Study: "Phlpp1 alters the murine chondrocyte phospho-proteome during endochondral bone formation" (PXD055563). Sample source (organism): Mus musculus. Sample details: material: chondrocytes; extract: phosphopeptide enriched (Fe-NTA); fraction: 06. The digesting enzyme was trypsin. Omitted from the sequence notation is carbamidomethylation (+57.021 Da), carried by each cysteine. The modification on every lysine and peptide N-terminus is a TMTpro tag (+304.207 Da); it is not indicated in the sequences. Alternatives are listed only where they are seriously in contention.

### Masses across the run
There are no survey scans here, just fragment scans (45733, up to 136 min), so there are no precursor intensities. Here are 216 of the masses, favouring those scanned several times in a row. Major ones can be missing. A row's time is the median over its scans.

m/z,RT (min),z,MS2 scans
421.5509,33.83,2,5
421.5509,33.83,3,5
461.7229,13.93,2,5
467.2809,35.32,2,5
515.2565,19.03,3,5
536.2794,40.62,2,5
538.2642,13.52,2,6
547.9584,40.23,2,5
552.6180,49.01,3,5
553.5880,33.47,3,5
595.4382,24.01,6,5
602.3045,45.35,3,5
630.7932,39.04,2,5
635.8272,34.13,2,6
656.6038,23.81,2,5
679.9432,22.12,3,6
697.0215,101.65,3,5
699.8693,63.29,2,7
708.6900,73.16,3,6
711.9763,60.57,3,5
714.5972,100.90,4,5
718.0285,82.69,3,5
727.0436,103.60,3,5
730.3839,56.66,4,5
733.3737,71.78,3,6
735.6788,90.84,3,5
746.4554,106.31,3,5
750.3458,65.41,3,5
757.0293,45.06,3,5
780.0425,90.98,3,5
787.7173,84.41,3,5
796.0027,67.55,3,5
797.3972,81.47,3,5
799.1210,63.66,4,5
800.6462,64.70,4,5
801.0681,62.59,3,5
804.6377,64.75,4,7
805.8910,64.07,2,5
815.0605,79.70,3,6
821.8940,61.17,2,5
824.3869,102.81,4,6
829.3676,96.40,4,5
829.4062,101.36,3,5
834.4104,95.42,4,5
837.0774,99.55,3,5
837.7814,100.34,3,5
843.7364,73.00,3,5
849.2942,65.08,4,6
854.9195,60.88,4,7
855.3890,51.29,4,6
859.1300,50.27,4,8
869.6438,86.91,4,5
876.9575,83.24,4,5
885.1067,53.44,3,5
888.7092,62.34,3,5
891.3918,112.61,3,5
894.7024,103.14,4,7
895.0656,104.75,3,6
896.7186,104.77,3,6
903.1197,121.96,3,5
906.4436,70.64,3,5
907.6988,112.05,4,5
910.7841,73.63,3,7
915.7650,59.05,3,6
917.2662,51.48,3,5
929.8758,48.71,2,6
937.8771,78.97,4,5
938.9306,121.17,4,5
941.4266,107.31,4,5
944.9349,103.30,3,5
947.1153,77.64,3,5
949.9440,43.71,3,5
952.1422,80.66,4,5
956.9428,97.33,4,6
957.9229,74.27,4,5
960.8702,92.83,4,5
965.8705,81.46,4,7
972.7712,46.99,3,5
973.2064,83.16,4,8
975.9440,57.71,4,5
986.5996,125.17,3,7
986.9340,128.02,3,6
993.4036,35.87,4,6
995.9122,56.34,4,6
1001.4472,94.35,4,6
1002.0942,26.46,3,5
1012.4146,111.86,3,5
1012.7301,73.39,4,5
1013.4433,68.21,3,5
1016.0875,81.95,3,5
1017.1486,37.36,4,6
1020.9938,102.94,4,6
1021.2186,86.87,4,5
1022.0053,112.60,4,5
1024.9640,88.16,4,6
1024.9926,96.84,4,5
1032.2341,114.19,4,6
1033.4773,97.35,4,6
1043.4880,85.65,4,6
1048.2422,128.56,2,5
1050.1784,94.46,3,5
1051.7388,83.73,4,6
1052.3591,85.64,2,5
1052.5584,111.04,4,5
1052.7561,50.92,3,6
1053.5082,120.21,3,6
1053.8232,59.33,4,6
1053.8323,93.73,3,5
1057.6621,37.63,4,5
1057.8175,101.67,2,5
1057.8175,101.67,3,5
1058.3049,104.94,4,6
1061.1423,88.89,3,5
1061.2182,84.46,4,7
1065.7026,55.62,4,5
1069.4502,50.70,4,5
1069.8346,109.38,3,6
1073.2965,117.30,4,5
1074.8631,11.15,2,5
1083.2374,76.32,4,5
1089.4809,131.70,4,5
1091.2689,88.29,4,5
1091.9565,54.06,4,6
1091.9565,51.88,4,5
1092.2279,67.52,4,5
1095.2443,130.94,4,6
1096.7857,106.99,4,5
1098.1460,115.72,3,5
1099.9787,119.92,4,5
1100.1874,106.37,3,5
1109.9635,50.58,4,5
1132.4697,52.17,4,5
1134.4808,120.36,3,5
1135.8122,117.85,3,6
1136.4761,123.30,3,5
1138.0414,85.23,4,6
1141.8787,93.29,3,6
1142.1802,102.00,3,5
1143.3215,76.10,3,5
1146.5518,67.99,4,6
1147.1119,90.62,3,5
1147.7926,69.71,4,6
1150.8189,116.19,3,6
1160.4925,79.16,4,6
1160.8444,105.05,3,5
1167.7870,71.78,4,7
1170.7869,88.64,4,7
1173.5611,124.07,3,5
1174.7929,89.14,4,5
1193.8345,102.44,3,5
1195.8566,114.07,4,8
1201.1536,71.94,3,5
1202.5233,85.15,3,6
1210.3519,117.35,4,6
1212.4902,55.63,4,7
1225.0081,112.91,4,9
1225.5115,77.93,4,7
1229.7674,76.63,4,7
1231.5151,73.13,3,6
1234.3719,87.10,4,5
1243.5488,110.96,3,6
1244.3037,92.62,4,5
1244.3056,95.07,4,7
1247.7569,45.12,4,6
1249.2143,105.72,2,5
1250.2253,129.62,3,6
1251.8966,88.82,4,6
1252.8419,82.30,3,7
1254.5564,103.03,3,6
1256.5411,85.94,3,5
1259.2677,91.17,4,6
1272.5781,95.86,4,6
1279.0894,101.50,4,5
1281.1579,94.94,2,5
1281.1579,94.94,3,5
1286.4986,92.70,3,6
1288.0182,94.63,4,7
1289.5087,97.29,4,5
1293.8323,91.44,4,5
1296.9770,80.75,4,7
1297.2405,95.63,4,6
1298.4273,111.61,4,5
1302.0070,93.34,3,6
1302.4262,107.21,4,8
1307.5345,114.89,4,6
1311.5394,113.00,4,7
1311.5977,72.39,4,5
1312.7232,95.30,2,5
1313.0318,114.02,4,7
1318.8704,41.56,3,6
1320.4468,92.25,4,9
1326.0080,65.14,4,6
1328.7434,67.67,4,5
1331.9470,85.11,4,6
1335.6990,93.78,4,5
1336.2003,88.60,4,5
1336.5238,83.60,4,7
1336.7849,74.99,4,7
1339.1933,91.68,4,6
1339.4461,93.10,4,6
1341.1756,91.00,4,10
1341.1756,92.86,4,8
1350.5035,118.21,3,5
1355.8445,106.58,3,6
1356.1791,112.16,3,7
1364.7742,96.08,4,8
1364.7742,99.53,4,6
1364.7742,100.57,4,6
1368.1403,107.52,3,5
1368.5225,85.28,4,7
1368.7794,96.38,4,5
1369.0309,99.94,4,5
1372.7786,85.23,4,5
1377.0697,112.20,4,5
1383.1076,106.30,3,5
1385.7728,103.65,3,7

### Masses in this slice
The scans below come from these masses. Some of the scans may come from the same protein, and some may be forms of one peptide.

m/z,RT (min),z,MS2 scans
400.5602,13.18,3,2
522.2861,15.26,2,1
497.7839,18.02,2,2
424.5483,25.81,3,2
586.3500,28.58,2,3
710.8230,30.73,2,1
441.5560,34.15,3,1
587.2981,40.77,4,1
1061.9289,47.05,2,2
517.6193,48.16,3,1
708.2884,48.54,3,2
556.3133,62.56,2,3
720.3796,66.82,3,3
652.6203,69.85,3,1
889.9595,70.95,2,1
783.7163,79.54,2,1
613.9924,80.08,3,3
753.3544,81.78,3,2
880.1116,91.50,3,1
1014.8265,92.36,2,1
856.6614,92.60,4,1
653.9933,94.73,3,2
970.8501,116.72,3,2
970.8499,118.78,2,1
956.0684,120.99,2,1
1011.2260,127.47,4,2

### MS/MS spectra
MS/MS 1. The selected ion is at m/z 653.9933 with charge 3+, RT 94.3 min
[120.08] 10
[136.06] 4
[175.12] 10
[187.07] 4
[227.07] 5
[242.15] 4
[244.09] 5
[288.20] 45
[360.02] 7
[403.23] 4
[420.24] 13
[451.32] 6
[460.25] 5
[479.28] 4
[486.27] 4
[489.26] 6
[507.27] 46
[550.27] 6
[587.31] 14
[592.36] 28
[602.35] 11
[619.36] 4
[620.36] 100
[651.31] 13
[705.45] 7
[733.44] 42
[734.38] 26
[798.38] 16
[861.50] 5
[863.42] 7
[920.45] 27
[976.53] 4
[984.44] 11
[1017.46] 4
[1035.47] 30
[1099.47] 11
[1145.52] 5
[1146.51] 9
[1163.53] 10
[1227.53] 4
Fragment matches: F immonium 120.08; y1+ 175.12; int. GE 187.07; int. LQ 242.15; int. QD 244.09; y2+ 288.20; y3+ 403.23; b1+ 420.24; a2+ 479.28; y4-CH4SO+ 486.27; b2-H2O+ 489.26; b2+ 507.27; y4+ 550.27; y5-CH4SO+ 587.31; a3+ 592.36; b3-H2O+ 602.35; b3+ 620.36; y5+ 651.31; a4+ 705.45; b4+ 733.44; y6-CH4SO+ 734.38; y6+ 798.38; b5+ 861.50; y7-CH4SO+ 863.42; y8-CH4SO+ 920.45; b6+ 976.53; y8+ 984.44; y9-CH4SO+ 1035.47; y9+ 1099.47; y10-CH4SO+ 1163.53; y10+ 1227.53
Sequence: DSLLQDGEFTM(+15.99)DLR - 99%
From: Profilin-1 (Pfn1, P62962)

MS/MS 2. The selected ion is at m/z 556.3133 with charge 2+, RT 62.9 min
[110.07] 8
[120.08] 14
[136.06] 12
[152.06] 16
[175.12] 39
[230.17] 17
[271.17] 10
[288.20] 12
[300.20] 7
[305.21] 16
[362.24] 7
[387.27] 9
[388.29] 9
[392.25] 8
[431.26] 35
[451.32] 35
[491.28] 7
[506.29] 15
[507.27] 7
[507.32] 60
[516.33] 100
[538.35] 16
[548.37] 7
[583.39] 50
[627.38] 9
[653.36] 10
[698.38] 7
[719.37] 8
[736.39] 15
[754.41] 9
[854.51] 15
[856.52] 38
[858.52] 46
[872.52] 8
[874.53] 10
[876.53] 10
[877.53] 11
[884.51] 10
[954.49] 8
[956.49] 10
Fragment matches: y1+ 175.12; y2-NH3+ 271.17; y2+ 288.20; intact tag 305.21; b1+ 362.24; y3+ 387.27; b2-H3PO4+ 431.26; precursor-H3PO4++ 507.32; y5+ 583.39; b4-H3PO4+ 627.38
Sequence: GS(+79.97)PVVLR - 99%
From: XK-related protein 5 (Xkr5, Q5GH66)

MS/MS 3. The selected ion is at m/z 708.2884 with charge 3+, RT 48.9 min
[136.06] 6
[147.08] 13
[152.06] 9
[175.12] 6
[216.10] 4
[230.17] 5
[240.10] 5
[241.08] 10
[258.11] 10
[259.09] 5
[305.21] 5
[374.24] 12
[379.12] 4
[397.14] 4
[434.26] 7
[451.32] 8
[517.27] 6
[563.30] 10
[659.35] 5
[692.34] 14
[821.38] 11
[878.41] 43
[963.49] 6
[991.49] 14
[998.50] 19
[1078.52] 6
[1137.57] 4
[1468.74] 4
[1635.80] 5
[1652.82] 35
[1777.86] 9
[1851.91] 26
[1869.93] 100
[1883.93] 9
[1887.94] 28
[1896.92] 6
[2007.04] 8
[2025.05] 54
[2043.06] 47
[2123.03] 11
Fragment matches: y1+ 147.08; y2-H2O+ 258.11; y2-NH3+ 259.09; intact tag 305.21; b1+ 434.26; b2+ 563.30; b3+ 692.34; b4+ 821.38; b5+ 878.41; a6+ 963.49; b6+ 991.49; b7+ 1078.52
Sequence: EEEEGISQES(+79.97)SEEEQ - 50%; EEEEGISQESS(+79.97)EEEQ - 50%
The doubt is over which residue is modified.
From: High mobility group protein HMG-I/HMG-Y (Hmga1, P17095)

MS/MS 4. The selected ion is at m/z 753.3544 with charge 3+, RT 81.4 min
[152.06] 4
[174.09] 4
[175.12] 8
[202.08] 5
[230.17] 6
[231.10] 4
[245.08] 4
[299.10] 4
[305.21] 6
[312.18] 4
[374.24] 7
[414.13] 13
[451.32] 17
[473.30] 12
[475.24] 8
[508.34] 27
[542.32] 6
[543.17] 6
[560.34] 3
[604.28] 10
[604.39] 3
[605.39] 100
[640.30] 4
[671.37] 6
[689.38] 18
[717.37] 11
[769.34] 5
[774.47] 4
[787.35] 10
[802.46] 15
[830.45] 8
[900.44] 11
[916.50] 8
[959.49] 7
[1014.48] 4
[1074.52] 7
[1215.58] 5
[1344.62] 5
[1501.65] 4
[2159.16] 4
Fragment matches: int. DE 245.08; intact tag 305.21; y1+ 451.32; b2-H3PO4+ 473.30; y2+ 508.34; b3-H3PO4+ 560.34; y3+ 605.39; b3-H2O+ 640.30; b4-H3PO4+ 689.38; b4-H2O+ 769.34; b4+ 787.35; b5-H3PO4+ 802.46; b5+ 900.44; b6-H3PO4+ 916.50; b6+ 1014.48
Sequence: S(+79.97)VSEINS(+79.97)DDELPGK - 99%
From: TATA element modulatory factor (Tmf1, B9EKI3)

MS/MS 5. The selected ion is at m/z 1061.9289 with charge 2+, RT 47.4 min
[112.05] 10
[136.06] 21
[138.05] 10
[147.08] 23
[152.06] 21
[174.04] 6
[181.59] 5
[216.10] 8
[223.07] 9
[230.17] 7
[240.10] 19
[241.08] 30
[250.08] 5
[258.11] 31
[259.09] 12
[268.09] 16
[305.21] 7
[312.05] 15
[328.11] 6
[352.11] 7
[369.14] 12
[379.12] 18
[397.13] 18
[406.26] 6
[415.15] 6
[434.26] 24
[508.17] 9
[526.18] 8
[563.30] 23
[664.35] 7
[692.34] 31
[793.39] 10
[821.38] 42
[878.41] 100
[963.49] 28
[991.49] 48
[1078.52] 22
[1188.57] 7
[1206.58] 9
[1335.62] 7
Fragment matches: y1+ 147.08; int. SQ 216.10; y2-H2O+ 258.11; y2-NH3+ 259.09; intact tag 305.21; a1+ 406.26; b1+ 434.26; b2+ 563.30; a3+ 664.35; b3+ 692.34; a4+ 793.39; b4+ 821.38; b5+ 878.41; a6+ 963.49; b6+ 991.49; b7+ 1078.52; b8-H2O+ 1188.57; b8+ 1206.58; b9+ 1335.62
Sequence: EEEEGISQES(+79.97)SEEEQ - 55%; EEEEGISQESS(+79.97)EEEQ - 45%
The doubt is over which residue is modified.
From: High mobility group protein HMG-I/HMG-Y (Hmga1, P17095)

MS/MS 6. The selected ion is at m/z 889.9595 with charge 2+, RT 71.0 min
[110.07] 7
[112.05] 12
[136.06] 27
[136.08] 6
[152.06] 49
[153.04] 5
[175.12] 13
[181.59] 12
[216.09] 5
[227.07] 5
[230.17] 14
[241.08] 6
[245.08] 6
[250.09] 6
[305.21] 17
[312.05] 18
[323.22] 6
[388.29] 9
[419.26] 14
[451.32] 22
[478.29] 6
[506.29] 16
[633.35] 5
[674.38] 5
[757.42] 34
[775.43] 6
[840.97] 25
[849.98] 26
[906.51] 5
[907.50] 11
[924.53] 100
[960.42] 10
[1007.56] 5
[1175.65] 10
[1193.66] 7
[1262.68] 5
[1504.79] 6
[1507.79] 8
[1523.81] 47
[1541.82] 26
Fragment matches: y1+ 175.12; intact tag 305.21; b1+ 419.26; a2+ 478.29; b2+ 506.29; b4+ 674.38; b5-H3PO4+ 757.42; precursor-H3PO4++ 840.97; y8-H2O+ 906.51; y8-NH3+ 907.50; y8+ 924.53; y9-H3PO4+ 1007.56; y11-H3PO4+ 1175.65; y12-H3PO4+ 1262.68
Sequence: NSPAT(+79.97)PPNTLNLR - 90%
From: Amyloid beta precursor protein binding family B member 2 (Apbb2, Q9DBR4)

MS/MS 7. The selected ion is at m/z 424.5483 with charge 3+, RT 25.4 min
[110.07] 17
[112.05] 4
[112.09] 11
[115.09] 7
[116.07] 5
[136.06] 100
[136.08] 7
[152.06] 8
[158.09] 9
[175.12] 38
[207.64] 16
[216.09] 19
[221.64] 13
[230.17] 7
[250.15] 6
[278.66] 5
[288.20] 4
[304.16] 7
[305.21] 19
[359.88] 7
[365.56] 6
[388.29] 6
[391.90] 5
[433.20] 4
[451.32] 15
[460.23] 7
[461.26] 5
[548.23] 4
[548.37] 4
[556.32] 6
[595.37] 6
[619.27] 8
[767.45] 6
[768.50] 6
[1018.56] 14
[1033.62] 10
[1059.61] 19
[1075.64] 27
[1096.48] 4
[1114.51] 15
Fragment matches: H immonium 110.07; R-NH3 immonium 112.09; y1-NH3+ 158.09; y1+ 175.12; b1++ 221.64; b2++ 250.15; b3++ 278.66; y2+ 304.16; intact tag 305.21; y3+ 433.20; y4+ 548.23; b3+ 556.32; y5+ 619.27
Sequence: HGGPADEER - 99%
From: Superoxide dismutase [Cu-Zn] (Sod1, P08228)

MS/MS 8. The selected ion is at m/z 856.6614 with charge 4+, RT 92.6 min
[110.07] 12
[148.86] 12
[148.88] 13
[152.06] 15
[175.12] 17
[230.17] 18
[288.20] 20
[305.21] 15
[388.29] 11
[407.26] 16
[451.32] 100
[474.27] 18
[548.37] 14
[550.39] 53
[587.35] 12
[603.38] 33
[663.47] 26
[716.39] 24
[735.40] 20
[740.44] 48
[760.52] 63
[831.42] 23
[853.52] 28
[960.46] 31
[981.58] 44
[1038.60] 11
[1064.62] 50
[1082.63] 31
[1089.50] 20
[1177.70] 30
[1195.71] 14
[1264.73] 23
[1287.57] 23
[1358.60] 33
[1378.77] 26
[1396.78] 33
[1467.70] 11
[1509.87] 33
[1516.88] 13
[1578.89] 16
Fragment matches: H immonium 110.07; y1+ 175.12; y2+ 288.20; intact tag 305.21; y4+ 474.27; y5+ 587.35; b3+ 603.38; y6+ 716.39; b4+ 740.44; y7+ 831.42; b5+ 853.52; y8+ 960.46; b6+ 981.58; b7-H2O+ 1064.62; b7+ 1082.63; y9+ 1089.50; b8-H2O+ 1177.70; b8+ 1195.71; b9-H2O+ 1264.73; y11-H3PO4+ 1287.57; y12-H3PO4+ 1358.60; b10-H2O+ 1378.77; b10+ 1396.78; b11+ 1509.87; b12-H2O+ 1578.89
Sequence: AVQHLQTISNLSENQAS(+79.97)EEEDELGELR - 95%
From: Protein phosphatase 1 regulatory subunit 1B (Ppp1r1b, Q60829)

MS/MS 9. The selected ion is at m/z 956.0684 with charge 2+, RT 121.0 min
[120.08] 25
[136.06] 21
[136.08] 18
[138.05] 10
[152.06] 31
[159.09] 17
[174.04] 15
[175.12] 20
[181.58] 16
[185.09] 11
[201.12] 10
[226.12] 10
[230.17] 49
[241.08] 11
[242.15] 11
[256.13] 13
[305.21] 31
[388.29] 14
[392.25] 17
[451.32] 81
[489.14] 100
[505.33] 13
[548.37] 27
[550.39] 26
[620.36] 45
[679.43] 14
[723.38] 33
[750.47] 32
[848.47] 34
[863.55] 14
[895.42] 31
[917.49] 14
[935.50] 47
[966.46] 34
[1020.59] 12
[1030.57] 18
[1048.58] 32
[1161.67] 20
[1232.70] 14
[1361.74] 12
Fragment matches: int. SI 201.12; intact tag 305.21; b1+ 392.25; y1+ 451.32; b2+ 505.33; y2+ 550.39; b3+ 620.36; y3+ 679.43; y4+ 750.47; b5+ 848.47; y5+ 863.55; b6-H2O+ 917.49; b6+ 935.50; a7+ 1020.59; b7-H2O+ 1030.57; b7+ 1048.58; b8+ 1161.67; b9+ 1232.70; b10+ 1361.74
Sequence: SLDLDSIIAEVK - 99%
From: Keratin, type II cytoskeletal 1 (KRT1, P04264, Homo sapiens) (or a close relative), a common contaminant

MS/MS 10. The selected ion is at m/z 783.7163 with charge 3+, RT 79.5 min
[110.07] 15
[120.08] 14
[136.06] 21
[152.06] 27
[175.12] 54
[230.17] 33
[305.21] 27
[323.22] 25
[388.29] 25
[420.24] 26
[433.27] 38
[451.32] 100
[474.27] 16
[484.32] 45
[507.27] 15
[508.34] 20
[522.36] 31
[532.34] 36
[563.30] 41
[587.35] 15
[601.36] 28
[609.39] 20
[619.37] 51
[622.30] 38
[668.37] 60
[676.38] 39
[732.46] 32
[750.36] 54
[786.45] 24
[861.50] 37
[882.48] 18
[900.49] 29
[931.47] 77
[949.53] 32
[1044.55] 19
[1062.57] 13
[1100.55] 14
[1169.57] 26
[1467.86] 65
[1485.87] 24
Fragment matches: y1+ 175.12; intact tag 305.21; b1+ 433.27; y4+ 484.32; b2+ 532.34; b3-H2O+ 601.36; b3+ 619.37; b4+ 732.46; y7+ 786.45; b5+ 861.50; y8-H2O+ 882.48; y8+ 900.49; b7+ 1062.57; y10-H3PO4+ 1100.55
Sequence: QVSLESNSS(+79.97)MNSNTPLVR picked at isotope +2 - 85%; QVSLESNSSMNSNT(+79.97)PLVR picked at isotope +2 - 5%
The doubt is over which residue is modified.
From: Fibroblast growth factor receptor 3 (Fgfr3, Q61851)

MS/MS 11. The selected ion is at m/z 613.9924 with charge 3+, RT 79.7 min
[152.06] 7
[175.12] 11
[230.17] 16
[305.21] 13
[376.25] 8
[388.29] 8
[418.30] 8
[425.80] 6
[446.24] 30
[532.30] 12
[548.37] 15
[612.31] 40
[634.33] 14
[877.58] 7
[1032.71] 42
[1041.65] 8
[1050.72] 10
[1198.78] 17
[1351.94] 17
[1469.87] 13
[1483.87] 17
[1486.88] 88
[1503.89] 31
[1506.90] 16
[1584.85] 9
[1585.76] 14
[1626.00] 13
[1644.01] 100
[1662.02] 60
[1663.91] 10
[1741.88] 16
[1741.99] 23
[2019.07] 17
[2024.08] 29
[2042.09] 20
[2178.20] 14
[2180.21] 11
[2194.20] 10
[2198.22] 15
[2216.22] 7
Fragment matches: y1+ 175.12; intact tag 305.21; b1+ 418.30; b2++ 425.80; y4+ 446.24; y6-H3PO4+ 612.31; b4-H3PO4+ 1032.71
Sequence: LKLS(+79.97)PS(+79.97)PSSR - 99%
From: Lamin-B1 (Lmnb1, P14733) (or a close relative)

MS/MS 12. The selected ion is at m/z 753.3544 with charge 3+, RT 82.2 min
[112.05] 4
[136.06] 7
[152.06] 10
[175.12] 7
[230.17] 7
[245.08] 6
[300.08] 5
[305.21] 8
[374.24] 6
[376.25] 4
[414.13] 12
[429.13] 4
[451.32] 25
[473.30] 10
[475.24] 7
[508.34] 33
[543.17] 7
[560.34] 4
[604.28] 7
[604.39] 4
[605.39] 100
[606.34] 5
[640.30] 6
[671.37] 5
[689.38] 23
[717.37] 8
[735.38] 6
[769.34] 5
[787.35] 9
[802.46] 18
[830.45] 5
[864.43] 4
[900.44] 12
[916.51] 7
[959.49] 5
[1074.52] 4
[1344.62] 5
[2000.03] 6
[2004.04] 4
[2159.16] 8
Same precursor as scan 4. The peaks in common include scan 4's b4+, b5+, y1+, y2+ and y3+.
Fragment matches: int. DE 245.08; intact tag 305.21; y1+ 451.32; b2-H3PO4+ 473.30; y2+ 508.34; b3-H3PO4+ 560.34; y3+ 605.39; b3-H2O+ 640.30; b4-H3PO4+ 689.38; b4-H2O+ 769.34; b4+ 787.35; b5-H3PO4+ 802.46; b5+ 900.44; b6-H3PO4+ 916.51
Sequence: S(+79.97)VSEINS(+79.97)DDELPGK - 98%
From: TATA element modulatory factor (Tmf1, B9EKI3)

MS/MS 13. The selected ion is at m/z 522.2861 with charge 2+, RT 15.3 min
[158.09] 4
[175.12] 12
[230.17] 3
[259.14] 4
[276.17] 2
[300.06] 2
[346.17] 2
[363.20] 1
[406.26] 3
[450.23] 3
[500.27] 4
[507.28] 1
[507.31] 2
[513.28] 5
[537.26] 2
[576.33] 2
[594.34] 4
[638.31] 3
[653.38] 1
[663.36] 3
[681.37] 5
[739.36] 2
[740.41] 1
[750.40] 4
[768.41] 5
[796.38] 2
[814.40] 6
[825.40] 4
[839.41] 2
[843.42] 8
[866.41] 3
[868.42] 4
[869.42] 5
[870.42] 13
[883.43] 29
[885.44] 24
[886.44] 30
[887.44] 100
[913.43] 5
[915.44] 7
Fragment matches: y1-NH3+ 158.09; y1+ 175.12; y2-NH3+ 259.14; y2+ 276.17; y3-NH3+ 346.17; y3+ 363.20; b1+ 406.26; y4+ 450.23; b2+ 507.31; precursor-H2O++ 513.28; y5+ 537.26; b3-H2O+ 576.33; b3+ 594.34; y6+ 638.31; a4+ 653.38; b4-H2O+ 663.36; b4+ 681.37; a5+ 740.41; b5-H2O+ 750.40; b5+ 768.41
Sequence: TTSSSTR - 99%
From: Keratin, type II cytoskeletal 1 (KRT1, P04264, Homo sapiens) (or a close relative), a common contaminant

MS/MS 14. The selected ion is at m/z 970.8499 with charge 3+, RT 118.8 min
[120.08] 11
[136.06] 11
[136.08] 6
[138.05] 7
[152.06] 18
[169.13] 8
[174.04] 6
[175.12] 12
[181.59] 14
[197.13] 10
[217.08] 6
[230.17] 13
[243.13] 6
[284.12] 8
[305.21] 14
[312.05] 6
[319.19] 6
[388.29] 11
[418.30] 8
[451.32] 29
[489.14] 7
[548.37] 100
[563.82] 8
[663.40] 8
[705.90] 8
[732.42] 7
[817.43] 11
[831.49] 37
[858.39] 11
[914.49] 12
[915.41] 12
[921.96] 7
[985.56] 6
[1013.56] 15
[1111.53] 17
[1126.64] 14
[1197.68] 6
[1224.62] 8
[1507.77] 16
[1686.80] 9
Fragment matches: int. PV-CO 169.13; int. PV 197.13; int. SE 217.08; int. EL 243.13; int. EGP 284.12; intact tag 305.21; b1+ 418.30; y1+ 451.32; y2+ 548.37; y3+ 663.40; b6-H3PO4+ 817.43; y5+ 831.49; b5+ 858.39; b7-H3PO4+ 914.49; b6+ 915.41; b8-H3PO4+ 1013.56; b8+ 1111.53; b9-H3PO4+ 1126.64; b10-H3PO4+ 1197.68; b9+ 1224.62
Sequence: LSS(+79.97)GEGPVLANVSELELPADPK - 50%; LS(+79.97)SGEGPVLANVSELELPADPK - 50%
The doubt is over which residue is modified.
From: Fibroblast growth factor receptor 3 (Fgfr3, Q61851)

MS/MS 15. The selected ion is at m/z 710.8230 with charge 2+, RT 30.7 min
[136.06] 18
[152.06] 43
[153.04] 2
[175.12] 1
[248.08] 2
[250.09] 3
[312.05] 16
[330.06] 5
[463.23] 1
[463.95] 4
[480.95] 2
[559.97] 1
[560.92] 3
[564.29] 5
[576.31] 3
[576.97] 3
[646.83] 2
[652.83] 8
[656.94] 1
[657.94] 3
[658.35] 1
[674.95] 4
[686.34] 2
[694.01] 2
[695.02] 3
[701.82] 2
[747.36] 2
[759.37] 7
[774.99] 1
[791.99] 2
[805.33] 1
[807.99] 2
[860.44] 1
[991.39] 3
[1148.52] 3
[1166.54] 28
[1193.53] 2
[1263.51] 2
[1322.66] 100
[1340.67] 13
Fragment matches: y1+ 175.12; y5+ 463.23; b3+ 564.29; y6+ 576.31; precursor-H2O++ 701.82; b6-H3PO4+ 747.36; y9-H3PO4+ 759.37; b7-H3PO4+ 860.44
Sequence: SGDGGS(+79.97)LGSGSR - 90%
From: Protein CDV3 (Cdv3, Q4VAA2)

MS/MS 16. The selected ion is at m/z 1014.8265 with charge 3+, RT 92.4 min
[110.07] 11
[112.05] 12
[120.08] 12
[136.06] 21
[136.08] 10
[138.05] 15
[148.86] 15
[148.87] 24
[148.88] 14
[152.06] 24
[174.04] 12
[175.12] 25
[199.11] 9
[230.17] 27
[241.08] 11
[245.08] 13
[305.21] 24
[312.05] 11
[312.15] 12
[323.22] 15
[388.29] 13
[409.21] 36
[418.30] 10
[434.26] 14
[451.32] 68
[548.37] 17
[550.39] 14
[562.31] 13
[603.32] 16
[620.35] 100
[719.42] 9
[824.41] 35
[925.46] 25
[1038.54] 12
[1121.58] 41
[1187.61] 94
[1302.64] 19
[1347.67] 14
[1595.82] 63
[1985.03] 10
Fragment matches: no assignments
Sequence: none found

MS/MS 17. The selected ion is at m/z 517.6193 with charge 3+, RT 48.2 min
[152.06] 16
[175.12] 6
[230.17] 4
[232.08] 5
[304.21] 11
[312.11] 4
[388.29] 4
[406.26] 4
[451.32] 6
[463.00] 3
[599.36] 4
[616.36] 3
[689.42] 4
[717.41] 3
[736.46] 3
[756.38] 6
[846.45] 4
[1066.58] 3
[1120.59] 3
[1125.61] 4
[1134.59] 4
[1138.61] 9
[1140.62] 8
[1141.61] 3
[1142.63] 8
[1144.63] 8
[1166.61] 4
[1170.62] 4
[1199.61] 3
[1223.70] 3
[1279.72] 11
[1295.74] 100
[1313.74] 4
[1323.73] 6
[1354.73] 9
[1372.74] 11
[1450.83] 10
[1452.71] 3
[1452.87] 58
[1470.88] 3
Fragment matches: y1+ 175.12; y2++ 304.21; b1+ 406.26; b4-H3PO4+ 717.41; y3+ 736.46; b5-H3PO4+ 846.45
Sequence: TLS(+79.97)EEKR - 70%
From: Nucleobindin-2 (Nucb2, P81117), if the peptide is right

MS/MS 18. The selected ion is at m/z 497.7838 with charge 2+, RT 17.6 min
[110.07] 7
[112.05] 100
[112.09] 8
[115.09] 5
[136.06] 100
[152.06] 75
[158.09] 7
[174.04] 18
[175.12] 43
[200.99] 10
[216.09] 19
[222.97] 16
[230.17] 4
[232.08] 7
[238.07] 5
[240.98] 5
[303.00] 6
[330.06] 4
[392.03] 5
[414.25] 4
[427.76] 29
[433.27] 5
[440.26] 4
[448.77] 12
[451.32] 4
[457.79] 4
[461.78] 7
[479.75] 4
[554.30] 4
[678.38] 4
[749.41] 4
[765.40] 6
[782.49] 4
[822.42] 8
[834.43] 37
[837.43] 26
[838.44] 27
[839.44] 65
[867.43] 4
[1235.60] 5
Fragment matches: R-NH3 immonium 112.09; y1-NH3+ 158.09; y1+ 175.12; b2+ 433.27; b5+ 678.38; b6+ 749.41
Sequence: GAASSAAR - 70%; GSTQAAR - 20%
Different peptides fit this precursor.
From: Secretory carrier-associated membrane protein 2 (Scamp2, Q9ERN0), if the peptide is right

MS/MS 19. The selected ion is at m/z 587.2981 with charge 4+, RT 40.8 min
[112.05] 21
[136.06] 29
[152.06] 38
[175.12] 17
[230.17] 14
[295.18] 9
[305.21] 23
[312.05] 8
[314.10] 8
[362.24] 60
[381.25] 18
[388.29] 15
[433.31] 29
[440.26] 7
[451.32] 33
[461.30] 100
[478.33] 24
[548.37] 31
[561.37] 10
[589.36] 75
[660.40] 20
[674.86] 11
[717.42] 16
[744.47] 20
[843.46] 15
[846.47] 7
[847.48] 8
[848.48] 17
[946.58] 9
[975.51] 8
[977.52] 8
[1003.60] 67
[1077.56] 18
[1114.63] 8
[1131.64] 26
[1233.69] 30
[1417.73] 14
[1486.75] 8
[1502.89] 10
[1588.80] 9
Fragment matches: intact tag 305.21; b1+ 362.24; y4++ 381.25; a2+ 433.31; y1+ 451.32; b2+ 461.30; a3+ 561.37; b3+ 589.36; b4+ 660.40; y10++ 674.86; b5+ 717.42; y4-NH3+ 744.47; y6+ 946.58; y7+ 1003.60; y8-H2O+ 1114.63; y9+ 1233.69; y11-H3PO4+ 1417.73; y13-H3PO4+ 1588.80
Sequence: GVQAGNS(+79.97)DTEGGQPGRK - 98%
From: Apoptotic chromatin condensation inducer in the nucleus (Acin1, Q9JIX8)

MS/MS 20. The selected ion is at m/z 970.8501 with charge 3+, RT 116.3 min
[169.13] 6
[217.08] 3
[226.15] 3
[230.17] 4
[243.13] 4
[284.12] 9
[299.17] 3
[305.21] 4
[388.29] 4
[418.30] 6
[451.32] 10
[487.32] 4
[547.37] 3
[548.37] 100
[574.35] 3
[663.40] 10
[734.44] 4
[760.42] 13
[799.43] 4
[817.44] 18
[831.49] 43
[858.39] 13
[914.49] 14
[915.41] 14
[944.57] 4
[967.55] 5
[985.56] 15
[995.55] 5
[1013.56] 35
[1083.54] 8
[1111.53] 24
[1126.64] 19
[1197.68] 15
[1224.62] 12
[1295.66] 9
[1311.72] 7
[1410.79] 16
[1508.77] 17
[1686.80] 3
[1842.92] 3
Fragment matches: int. SE 217.08; int. EL 243.13; int. EGP 284.12; int. LAN 299.17; intact tag 305.21; b1+ 418.30; y1+ 451.32; b2-H3PO4+ 487.32; y2+ 548.37; b3-H3PO4+ 574.35; y3+ 663.40; y4+ 734.44; b5-H3PO4+ 760.42; b6-H3PO4+ 817.44; y5+ 831.49; b5+ 858.39; b7-H3PO4+ 914.49; b6+ 915.41; y6+ 944.57; b8-H3PO4+ 1013.56; a8+ 1083.54; b8+ 1111.53; b9-H3PO4+ 1126.64; b10-H3PO4+ 1197.68; b9+ 1224.62; b10+ 1295.66; b11-H3PO4+ 1311.72; b12-H3PO4+ 1410.79; b12+ 1508.77
Sequence: LS(+79.97)SGEGPVLANVSELELPADPK - 65%; LSS(+79.97)GEGPVLANVSELELPADPK - 35%
The doubt is over which residue is modified.
From: Fibroblast growth factor receptor 3 (Fgfr3, Q61851)

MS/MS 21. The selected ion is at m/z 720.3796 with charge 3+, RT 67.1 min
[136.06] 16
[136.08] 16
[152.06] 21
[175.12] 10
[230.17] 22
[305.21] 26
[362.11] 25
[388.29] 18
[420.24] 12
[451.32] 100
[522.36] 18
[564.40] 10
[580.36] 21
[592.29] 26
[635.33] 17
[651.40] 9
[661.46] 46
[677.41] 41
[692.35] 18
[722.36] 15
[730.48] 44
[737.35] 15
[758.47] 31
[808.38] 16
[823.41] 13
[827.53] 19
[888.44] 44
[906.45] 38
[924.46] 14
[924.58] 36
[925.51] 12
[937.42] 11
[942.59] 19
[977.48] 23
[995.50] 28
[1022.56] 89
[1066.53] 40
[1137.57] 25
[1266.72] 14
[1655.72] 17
Fragment matches: intact tag 305.21; int. PPS(+79.97) 362.11; b1+ 420.24; y1+ 451.32; y2+ 564.40; b3+ 635.33; y3+ 661.46; b4+ 722.36; y4-H3PO4+ 730.48; b5+ 823.41; y5-H3PO4+ 827.53; b6-H2O+ 906.45; b6+ 924.46; y6-H3PO4+ 924.58; y5+ 925.51; b7-H2O+ 977.48; b7+ 995.50; y6+ 1022.56; b8+ 1066.53; b9+ 1137.57
Sequence: DTNSTTAAAPPS(+79.97)PLK - 99%
From: Ras-responsive element-binding protein 1 (Rreb1, Q3UH06)

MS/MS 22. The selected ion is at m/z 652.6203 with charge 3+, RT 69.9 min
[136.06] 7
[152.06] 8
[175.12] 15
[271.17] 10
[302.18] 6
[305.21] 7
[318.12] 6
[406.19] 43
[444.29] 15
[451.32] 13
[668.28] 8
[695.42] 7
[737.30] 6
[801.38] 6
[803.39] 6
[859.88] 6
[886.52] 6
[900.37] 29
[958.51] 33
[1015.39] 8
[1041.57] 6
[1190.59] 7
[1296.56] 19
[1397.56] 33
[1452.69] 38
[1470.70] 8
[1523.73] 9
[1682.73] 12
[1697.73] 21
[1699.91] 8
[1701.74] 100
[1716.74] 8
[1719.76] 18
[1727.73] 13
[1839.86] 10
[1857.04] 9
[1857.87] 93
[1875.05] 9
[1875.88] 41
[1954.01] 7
Fragment matches: y1+ 175.12; b2-NH3++ 271.17; intact tag 305.21; y2-NH3+ 318.12; y3+ 406.19; y5+ 668.28; b4-NH3+ 695.42; y6-H3PO4+ 737.30; y7-H3PO4+ 900.37; b6+ 958.51; y8-H3PO4+ 1015.39; b8-H3PO4+ 1190.59; y12-H3PO4+ 1397.56; b10-H3PO4+ 1452.69; b11-H3PO4+ 1523.73
Sequence: RPPGMDYS(+79.97)FDACR - 99%
From: Fibroblast growth factor receptor 3 (Fgfr3, Q61851)

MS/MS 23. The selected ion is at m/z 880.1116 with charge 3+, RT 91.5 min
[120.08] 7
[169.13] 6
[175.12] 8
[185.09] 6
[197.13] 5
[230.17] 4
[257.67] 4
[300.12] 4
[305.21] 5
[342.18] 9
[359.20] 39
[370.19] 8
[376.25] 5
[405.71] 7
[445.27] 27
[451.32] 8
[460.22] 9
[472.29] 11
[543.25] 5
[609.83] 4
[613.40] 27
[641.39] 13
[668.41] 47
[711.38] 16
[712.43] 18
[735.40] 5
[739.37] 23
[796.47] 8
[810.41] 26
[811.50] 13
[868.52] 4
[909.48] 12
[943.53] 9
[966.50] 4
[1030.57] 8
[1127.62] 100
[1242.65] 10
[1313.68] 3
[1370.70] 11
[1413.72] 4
Fragment matches: F immonium 120.08; int. PV-CO 169.13; y1+ 175.12; int. PS 185.09; int. PV 197.13; intact tag 305.21; y3-NH3+ 342.18; y3+ 359.20; b1+ 376.25; b2-H3PO4+ 445.27; int. PSFQ 460.22; y4+ 472.29; b2+ 543.25; b4-H3PO4+ 641.39; y6+ 668.41; a4+ 711.38; b5-H3PO4+ 712.43; b4+ 739.37; y7+ 796.47; b5+ 810.41; b6-H3PO4+ 811.50; b7-H3PO4+ 868.52; b6+ 909.48; y8+ 943.53; b7+ 966.50; y9+ 1030.57; y10+ 1127.62; y11+ 1242.65; y12+ 1313.68; y13+ 1370.70; b14-H3PO4+ 1413.72
Sequence: AS(+79.97)PVAVGSSGAGADPSFQPVLPSR - 99%
From: Transcription factor Gibbin (Ahdc1, Q6PAL7)

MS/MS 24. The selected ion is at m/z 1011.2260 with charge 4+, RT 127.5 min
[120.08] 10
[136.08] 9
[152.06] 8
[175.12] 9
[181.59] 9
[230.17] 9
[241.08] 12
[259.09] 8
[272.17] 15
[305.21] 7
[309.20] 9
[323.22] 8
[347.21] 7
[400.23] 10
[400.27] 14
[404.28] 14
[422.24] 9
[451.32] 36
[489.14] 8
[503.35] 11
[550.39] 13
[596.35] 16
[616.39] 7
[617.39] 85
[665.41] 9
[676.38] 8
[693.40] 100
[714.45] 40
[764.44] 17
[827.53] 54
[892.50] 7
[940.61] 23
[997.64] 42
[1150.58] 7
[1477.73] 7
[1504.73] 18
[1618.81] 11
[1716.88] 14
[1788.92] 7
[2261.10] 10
Fragment matches: Y immonium 136.08; y1+ 175.12; int. EE-H2O 241.08; int. EE 259.09; y2+ 272.17; intact tag 305.21; y6++ 347.21; y3+ 400.23; b1+ 404.28; int. PPVQ 422.24; b2+ 503.35; y5+ 596.35; b3+ 617.39; y6-NH3+ 676.38; y6+ 693.40; b4+ 714.45; y7+ 764.44; b5+ 827.53; y8+ 892.50; b6+ 940.61; b7+ 997.64; y10+ 1150.58
Sequence: VVNPLIGLLGEYGGDSDY(+79.97)EEEEEEEQAPPVQPR - 30%; VVNPLIGLLGEY(+79.97)GGDSDYEEEEEEEQAPPVQPR - 30%; VVNPLIGLLGEYGGDS(+79.97)DYEEEEEEEQAPPVQPR - 25%
The doubt is over which residue is modified.
From: RNA binding motif protein 6 (Rbm6, S4R1W5)

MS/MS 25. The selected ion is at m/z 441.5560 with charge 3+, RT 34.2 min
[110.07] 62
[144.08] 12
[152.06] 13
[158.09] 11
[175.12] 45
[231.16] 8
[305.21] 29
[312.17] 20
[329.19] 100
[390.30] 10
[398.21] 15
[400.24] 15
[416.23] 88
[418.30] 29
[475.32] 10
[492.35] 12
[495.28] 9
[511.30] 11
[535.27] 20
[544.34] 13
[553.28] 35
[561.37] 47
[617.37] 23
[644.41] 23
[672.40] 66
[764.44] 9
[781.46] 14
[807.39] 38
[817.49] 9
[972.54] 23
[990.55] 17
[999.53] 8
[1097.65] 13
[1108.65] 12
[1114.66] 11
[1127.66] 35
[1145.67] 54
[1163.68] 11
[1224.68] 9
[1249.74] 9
Fragment matches: H immonium 110.07; y1-NH3+ 158.09; y1+ 175.12; intact tag 305.21; y3-NH3+ 312.17; y3+ 329.19; a1+ 390.30; y4-H2O+ 398.21; y4+ 416.23; b1+ 418.30; b2+ 475.32; y5-H2O+ 535.27; b3-H3PO4+ 544.34; y5+ 553.28; b4-H3PO4+ 672.40; y8-H3PO4+ 807.39
Sequence: LGS(+79.97)QHSPGR - 99%
From: Abl interactor 1 (Abi1, Q8CBW3)

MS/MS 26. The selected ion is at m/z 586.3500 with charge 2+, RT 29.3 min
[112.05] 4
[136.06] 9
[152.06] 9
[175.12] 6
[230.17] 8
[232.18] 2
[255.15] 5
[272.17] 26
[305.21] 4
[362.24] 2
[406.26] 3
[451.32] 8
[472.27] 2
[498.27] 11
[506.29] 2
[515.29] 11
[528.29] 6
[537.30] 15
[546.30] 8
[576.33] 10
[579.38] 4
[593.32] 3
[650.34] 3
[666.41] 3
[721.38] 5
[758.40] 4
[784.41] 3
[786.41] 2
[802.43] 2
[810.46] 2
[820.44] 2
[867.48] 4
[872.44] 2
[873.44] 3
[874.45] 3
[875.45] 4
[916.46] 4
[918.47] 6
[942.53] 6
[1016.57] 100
Fragment matches: intact tag 305.21; b1+ 362.24; y1+ 451.32; b3+ 506.29; y3+ 579.38; b4+ 593.32; b5+ 650.34; y4+ 666.41; b6+ 721.38; y6+ 810.46
Sequence: GGSSGAK - 90%
From: Large ribosomal subunit protein uL14 (Rpl23, P62830)

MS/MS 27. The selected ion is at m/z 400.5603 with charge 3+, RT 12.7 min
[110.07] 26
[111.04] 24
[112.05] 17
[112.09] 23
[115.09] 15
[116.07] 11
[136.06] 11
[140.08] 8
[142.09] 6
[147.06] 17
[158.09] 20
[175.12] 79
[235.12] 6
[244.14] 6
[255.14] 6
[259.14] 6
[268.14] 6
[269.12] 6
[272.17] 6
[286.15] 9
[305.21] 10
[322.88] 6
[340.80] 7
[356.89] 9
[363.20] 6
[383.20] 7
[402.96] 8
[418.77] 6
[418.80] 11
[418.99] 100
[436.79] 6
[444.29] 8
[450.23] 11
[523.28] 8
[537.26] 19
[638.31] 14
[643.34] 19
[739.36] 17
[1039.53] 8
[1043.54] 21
Relative to scan 13, this peptide measures about 156.10 Da heavier. Recurring here: that scan's y1+, y3+, y4+, y5+ and y6+.
Fragment matches: R-NH3 immonium 112.09; y1-NH3+ 158.09; y1+ 175.12; y2-NH3+ 259.14; intact tag 305.21; y3+ 363.20; y4+ 450.23; y5+ 537.26; y6+ 638.31; y7+ 739.36
Sequence: RTTSSSTR - 99%
From: Keratin, type II cytoskeletal 1 (KRT1, P04264, Homo sapiens) (or a close relative), a common contaminant

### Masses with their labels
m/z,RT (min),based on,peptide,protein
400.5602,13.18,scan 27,RTTSSSTR,"KRT1 of Homo sapiens (or a close relative), a contaminant"
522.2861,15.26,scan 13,TTSSSTR,"KRT1 of Homo sapiens (or a close relative), a contaminant"
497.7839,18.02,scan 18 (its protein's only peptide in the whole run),GAASSAAR (uncertain),"Scamp2, if the peptide is right (rests on one peptide)"
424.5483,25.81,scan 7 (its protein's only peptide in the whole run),HGGPADEER,Sod1 (rests on one peptide)
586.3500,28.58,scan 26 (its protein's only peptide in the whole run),GGSSGAK,Rpl23 (rests on one peptide)
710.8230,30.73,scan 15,SGDGGS(+79.97)LGSGSR,Cdv3
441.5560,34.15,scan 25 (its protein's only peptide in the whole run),LGS(+79.97)QHSPGR,Abi1 (rests on one peptide)
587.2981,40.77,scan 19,GVQAGNS(+79.97)DTEGGQPGRK,Acin1
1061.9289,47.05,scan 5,EEEEGISQES(+79.97)SEEEQ (site uncertain),Hmga1
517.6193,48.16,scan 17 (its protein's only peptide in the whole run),TLS(+79.97)EEKR (uncertain),"Nucb2, if the peptide is right (rests on one peptide)"
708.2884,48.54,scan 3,EEEEGISQES(+79.97)SEEEQ (site uncertain),Hmga1
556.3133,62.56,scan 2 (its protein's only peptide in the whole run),GS(+79.97)PVVLR,Xkr5 (rests on one peptide)
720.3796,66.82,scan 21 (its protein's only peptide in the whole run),DTNSTTAAAPPS(+79.97)PLK,Rreb1 (rests on one peptide)
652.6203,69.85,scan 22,RPPGMDYS(+79.97)FDACR,Fgfr3
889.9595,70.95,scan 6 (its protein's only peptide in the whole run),NSPAT(+79.97)PPNTLNLR,Apbb2 (rests on one peptide)
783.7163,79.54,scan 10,QVSLESNSS(+79.97)MNSNTPLVR picked at isotope +2 (site uncertain),Fgfr3
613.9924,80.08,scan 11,LKLS(+79.97)PS(+79.97)PSSR,Lmnb1 (or a close relative)
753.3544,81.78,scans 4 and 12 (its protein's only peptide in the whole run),S(+79.97)VSEINS(+79.97)DDELPGK,Tmf1 (rests on one peptide)
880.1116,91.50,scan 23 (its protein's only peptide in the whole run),AS(+79.97)PVAVGSSGAGADPSFQPVLPSR,Ahdc1 (rests on one peptide)
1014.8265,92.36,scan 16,unassigned,-
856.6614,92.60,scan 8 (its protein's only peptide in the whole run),AVQHLQTISNLSENQAS(+79.97)EEEDELGELR,Ppp1r1b (rests on one peptide)
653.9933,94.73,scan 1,DSLLQDGEFTM(+15.99)DLR,Pfn1
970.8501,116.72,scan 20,LS(+79.97)SGEGPVLANVSELELPADPK (site uncertain),Fgfr3
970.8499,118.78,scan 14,LSS(+79.97)GEGPVLANVSELELPADPK (site uncertain),Fgfr3
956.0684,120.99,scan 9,SLDLDSIIAEVK,"KRT1 of Homo sapiens (or a close relative), a contaminant"
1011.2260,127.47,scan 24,VVNPLIGLLGEYGGDSDY(+79.97)EEEEEEEQAPPVQPR (site uncertain),Rbm6

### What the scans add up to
- Scans 9, 13 and 27: 3 peptides of Keratin, type II cytoskeletal 1 (KRT1, P04264, Homo sapiens), a common contaminant. These scans cover residues 30-37 and 344-355 of its 644 residues. 1 of the peptides could also come from a close relative.
- Scans 10, 14, 20 and 22: 3 peptides of Fibroblast growth factor receptor 3 (Fgfr3, Q61851). These scans cover residues 416-433, 437-458 and 565-577 of its 801 residues.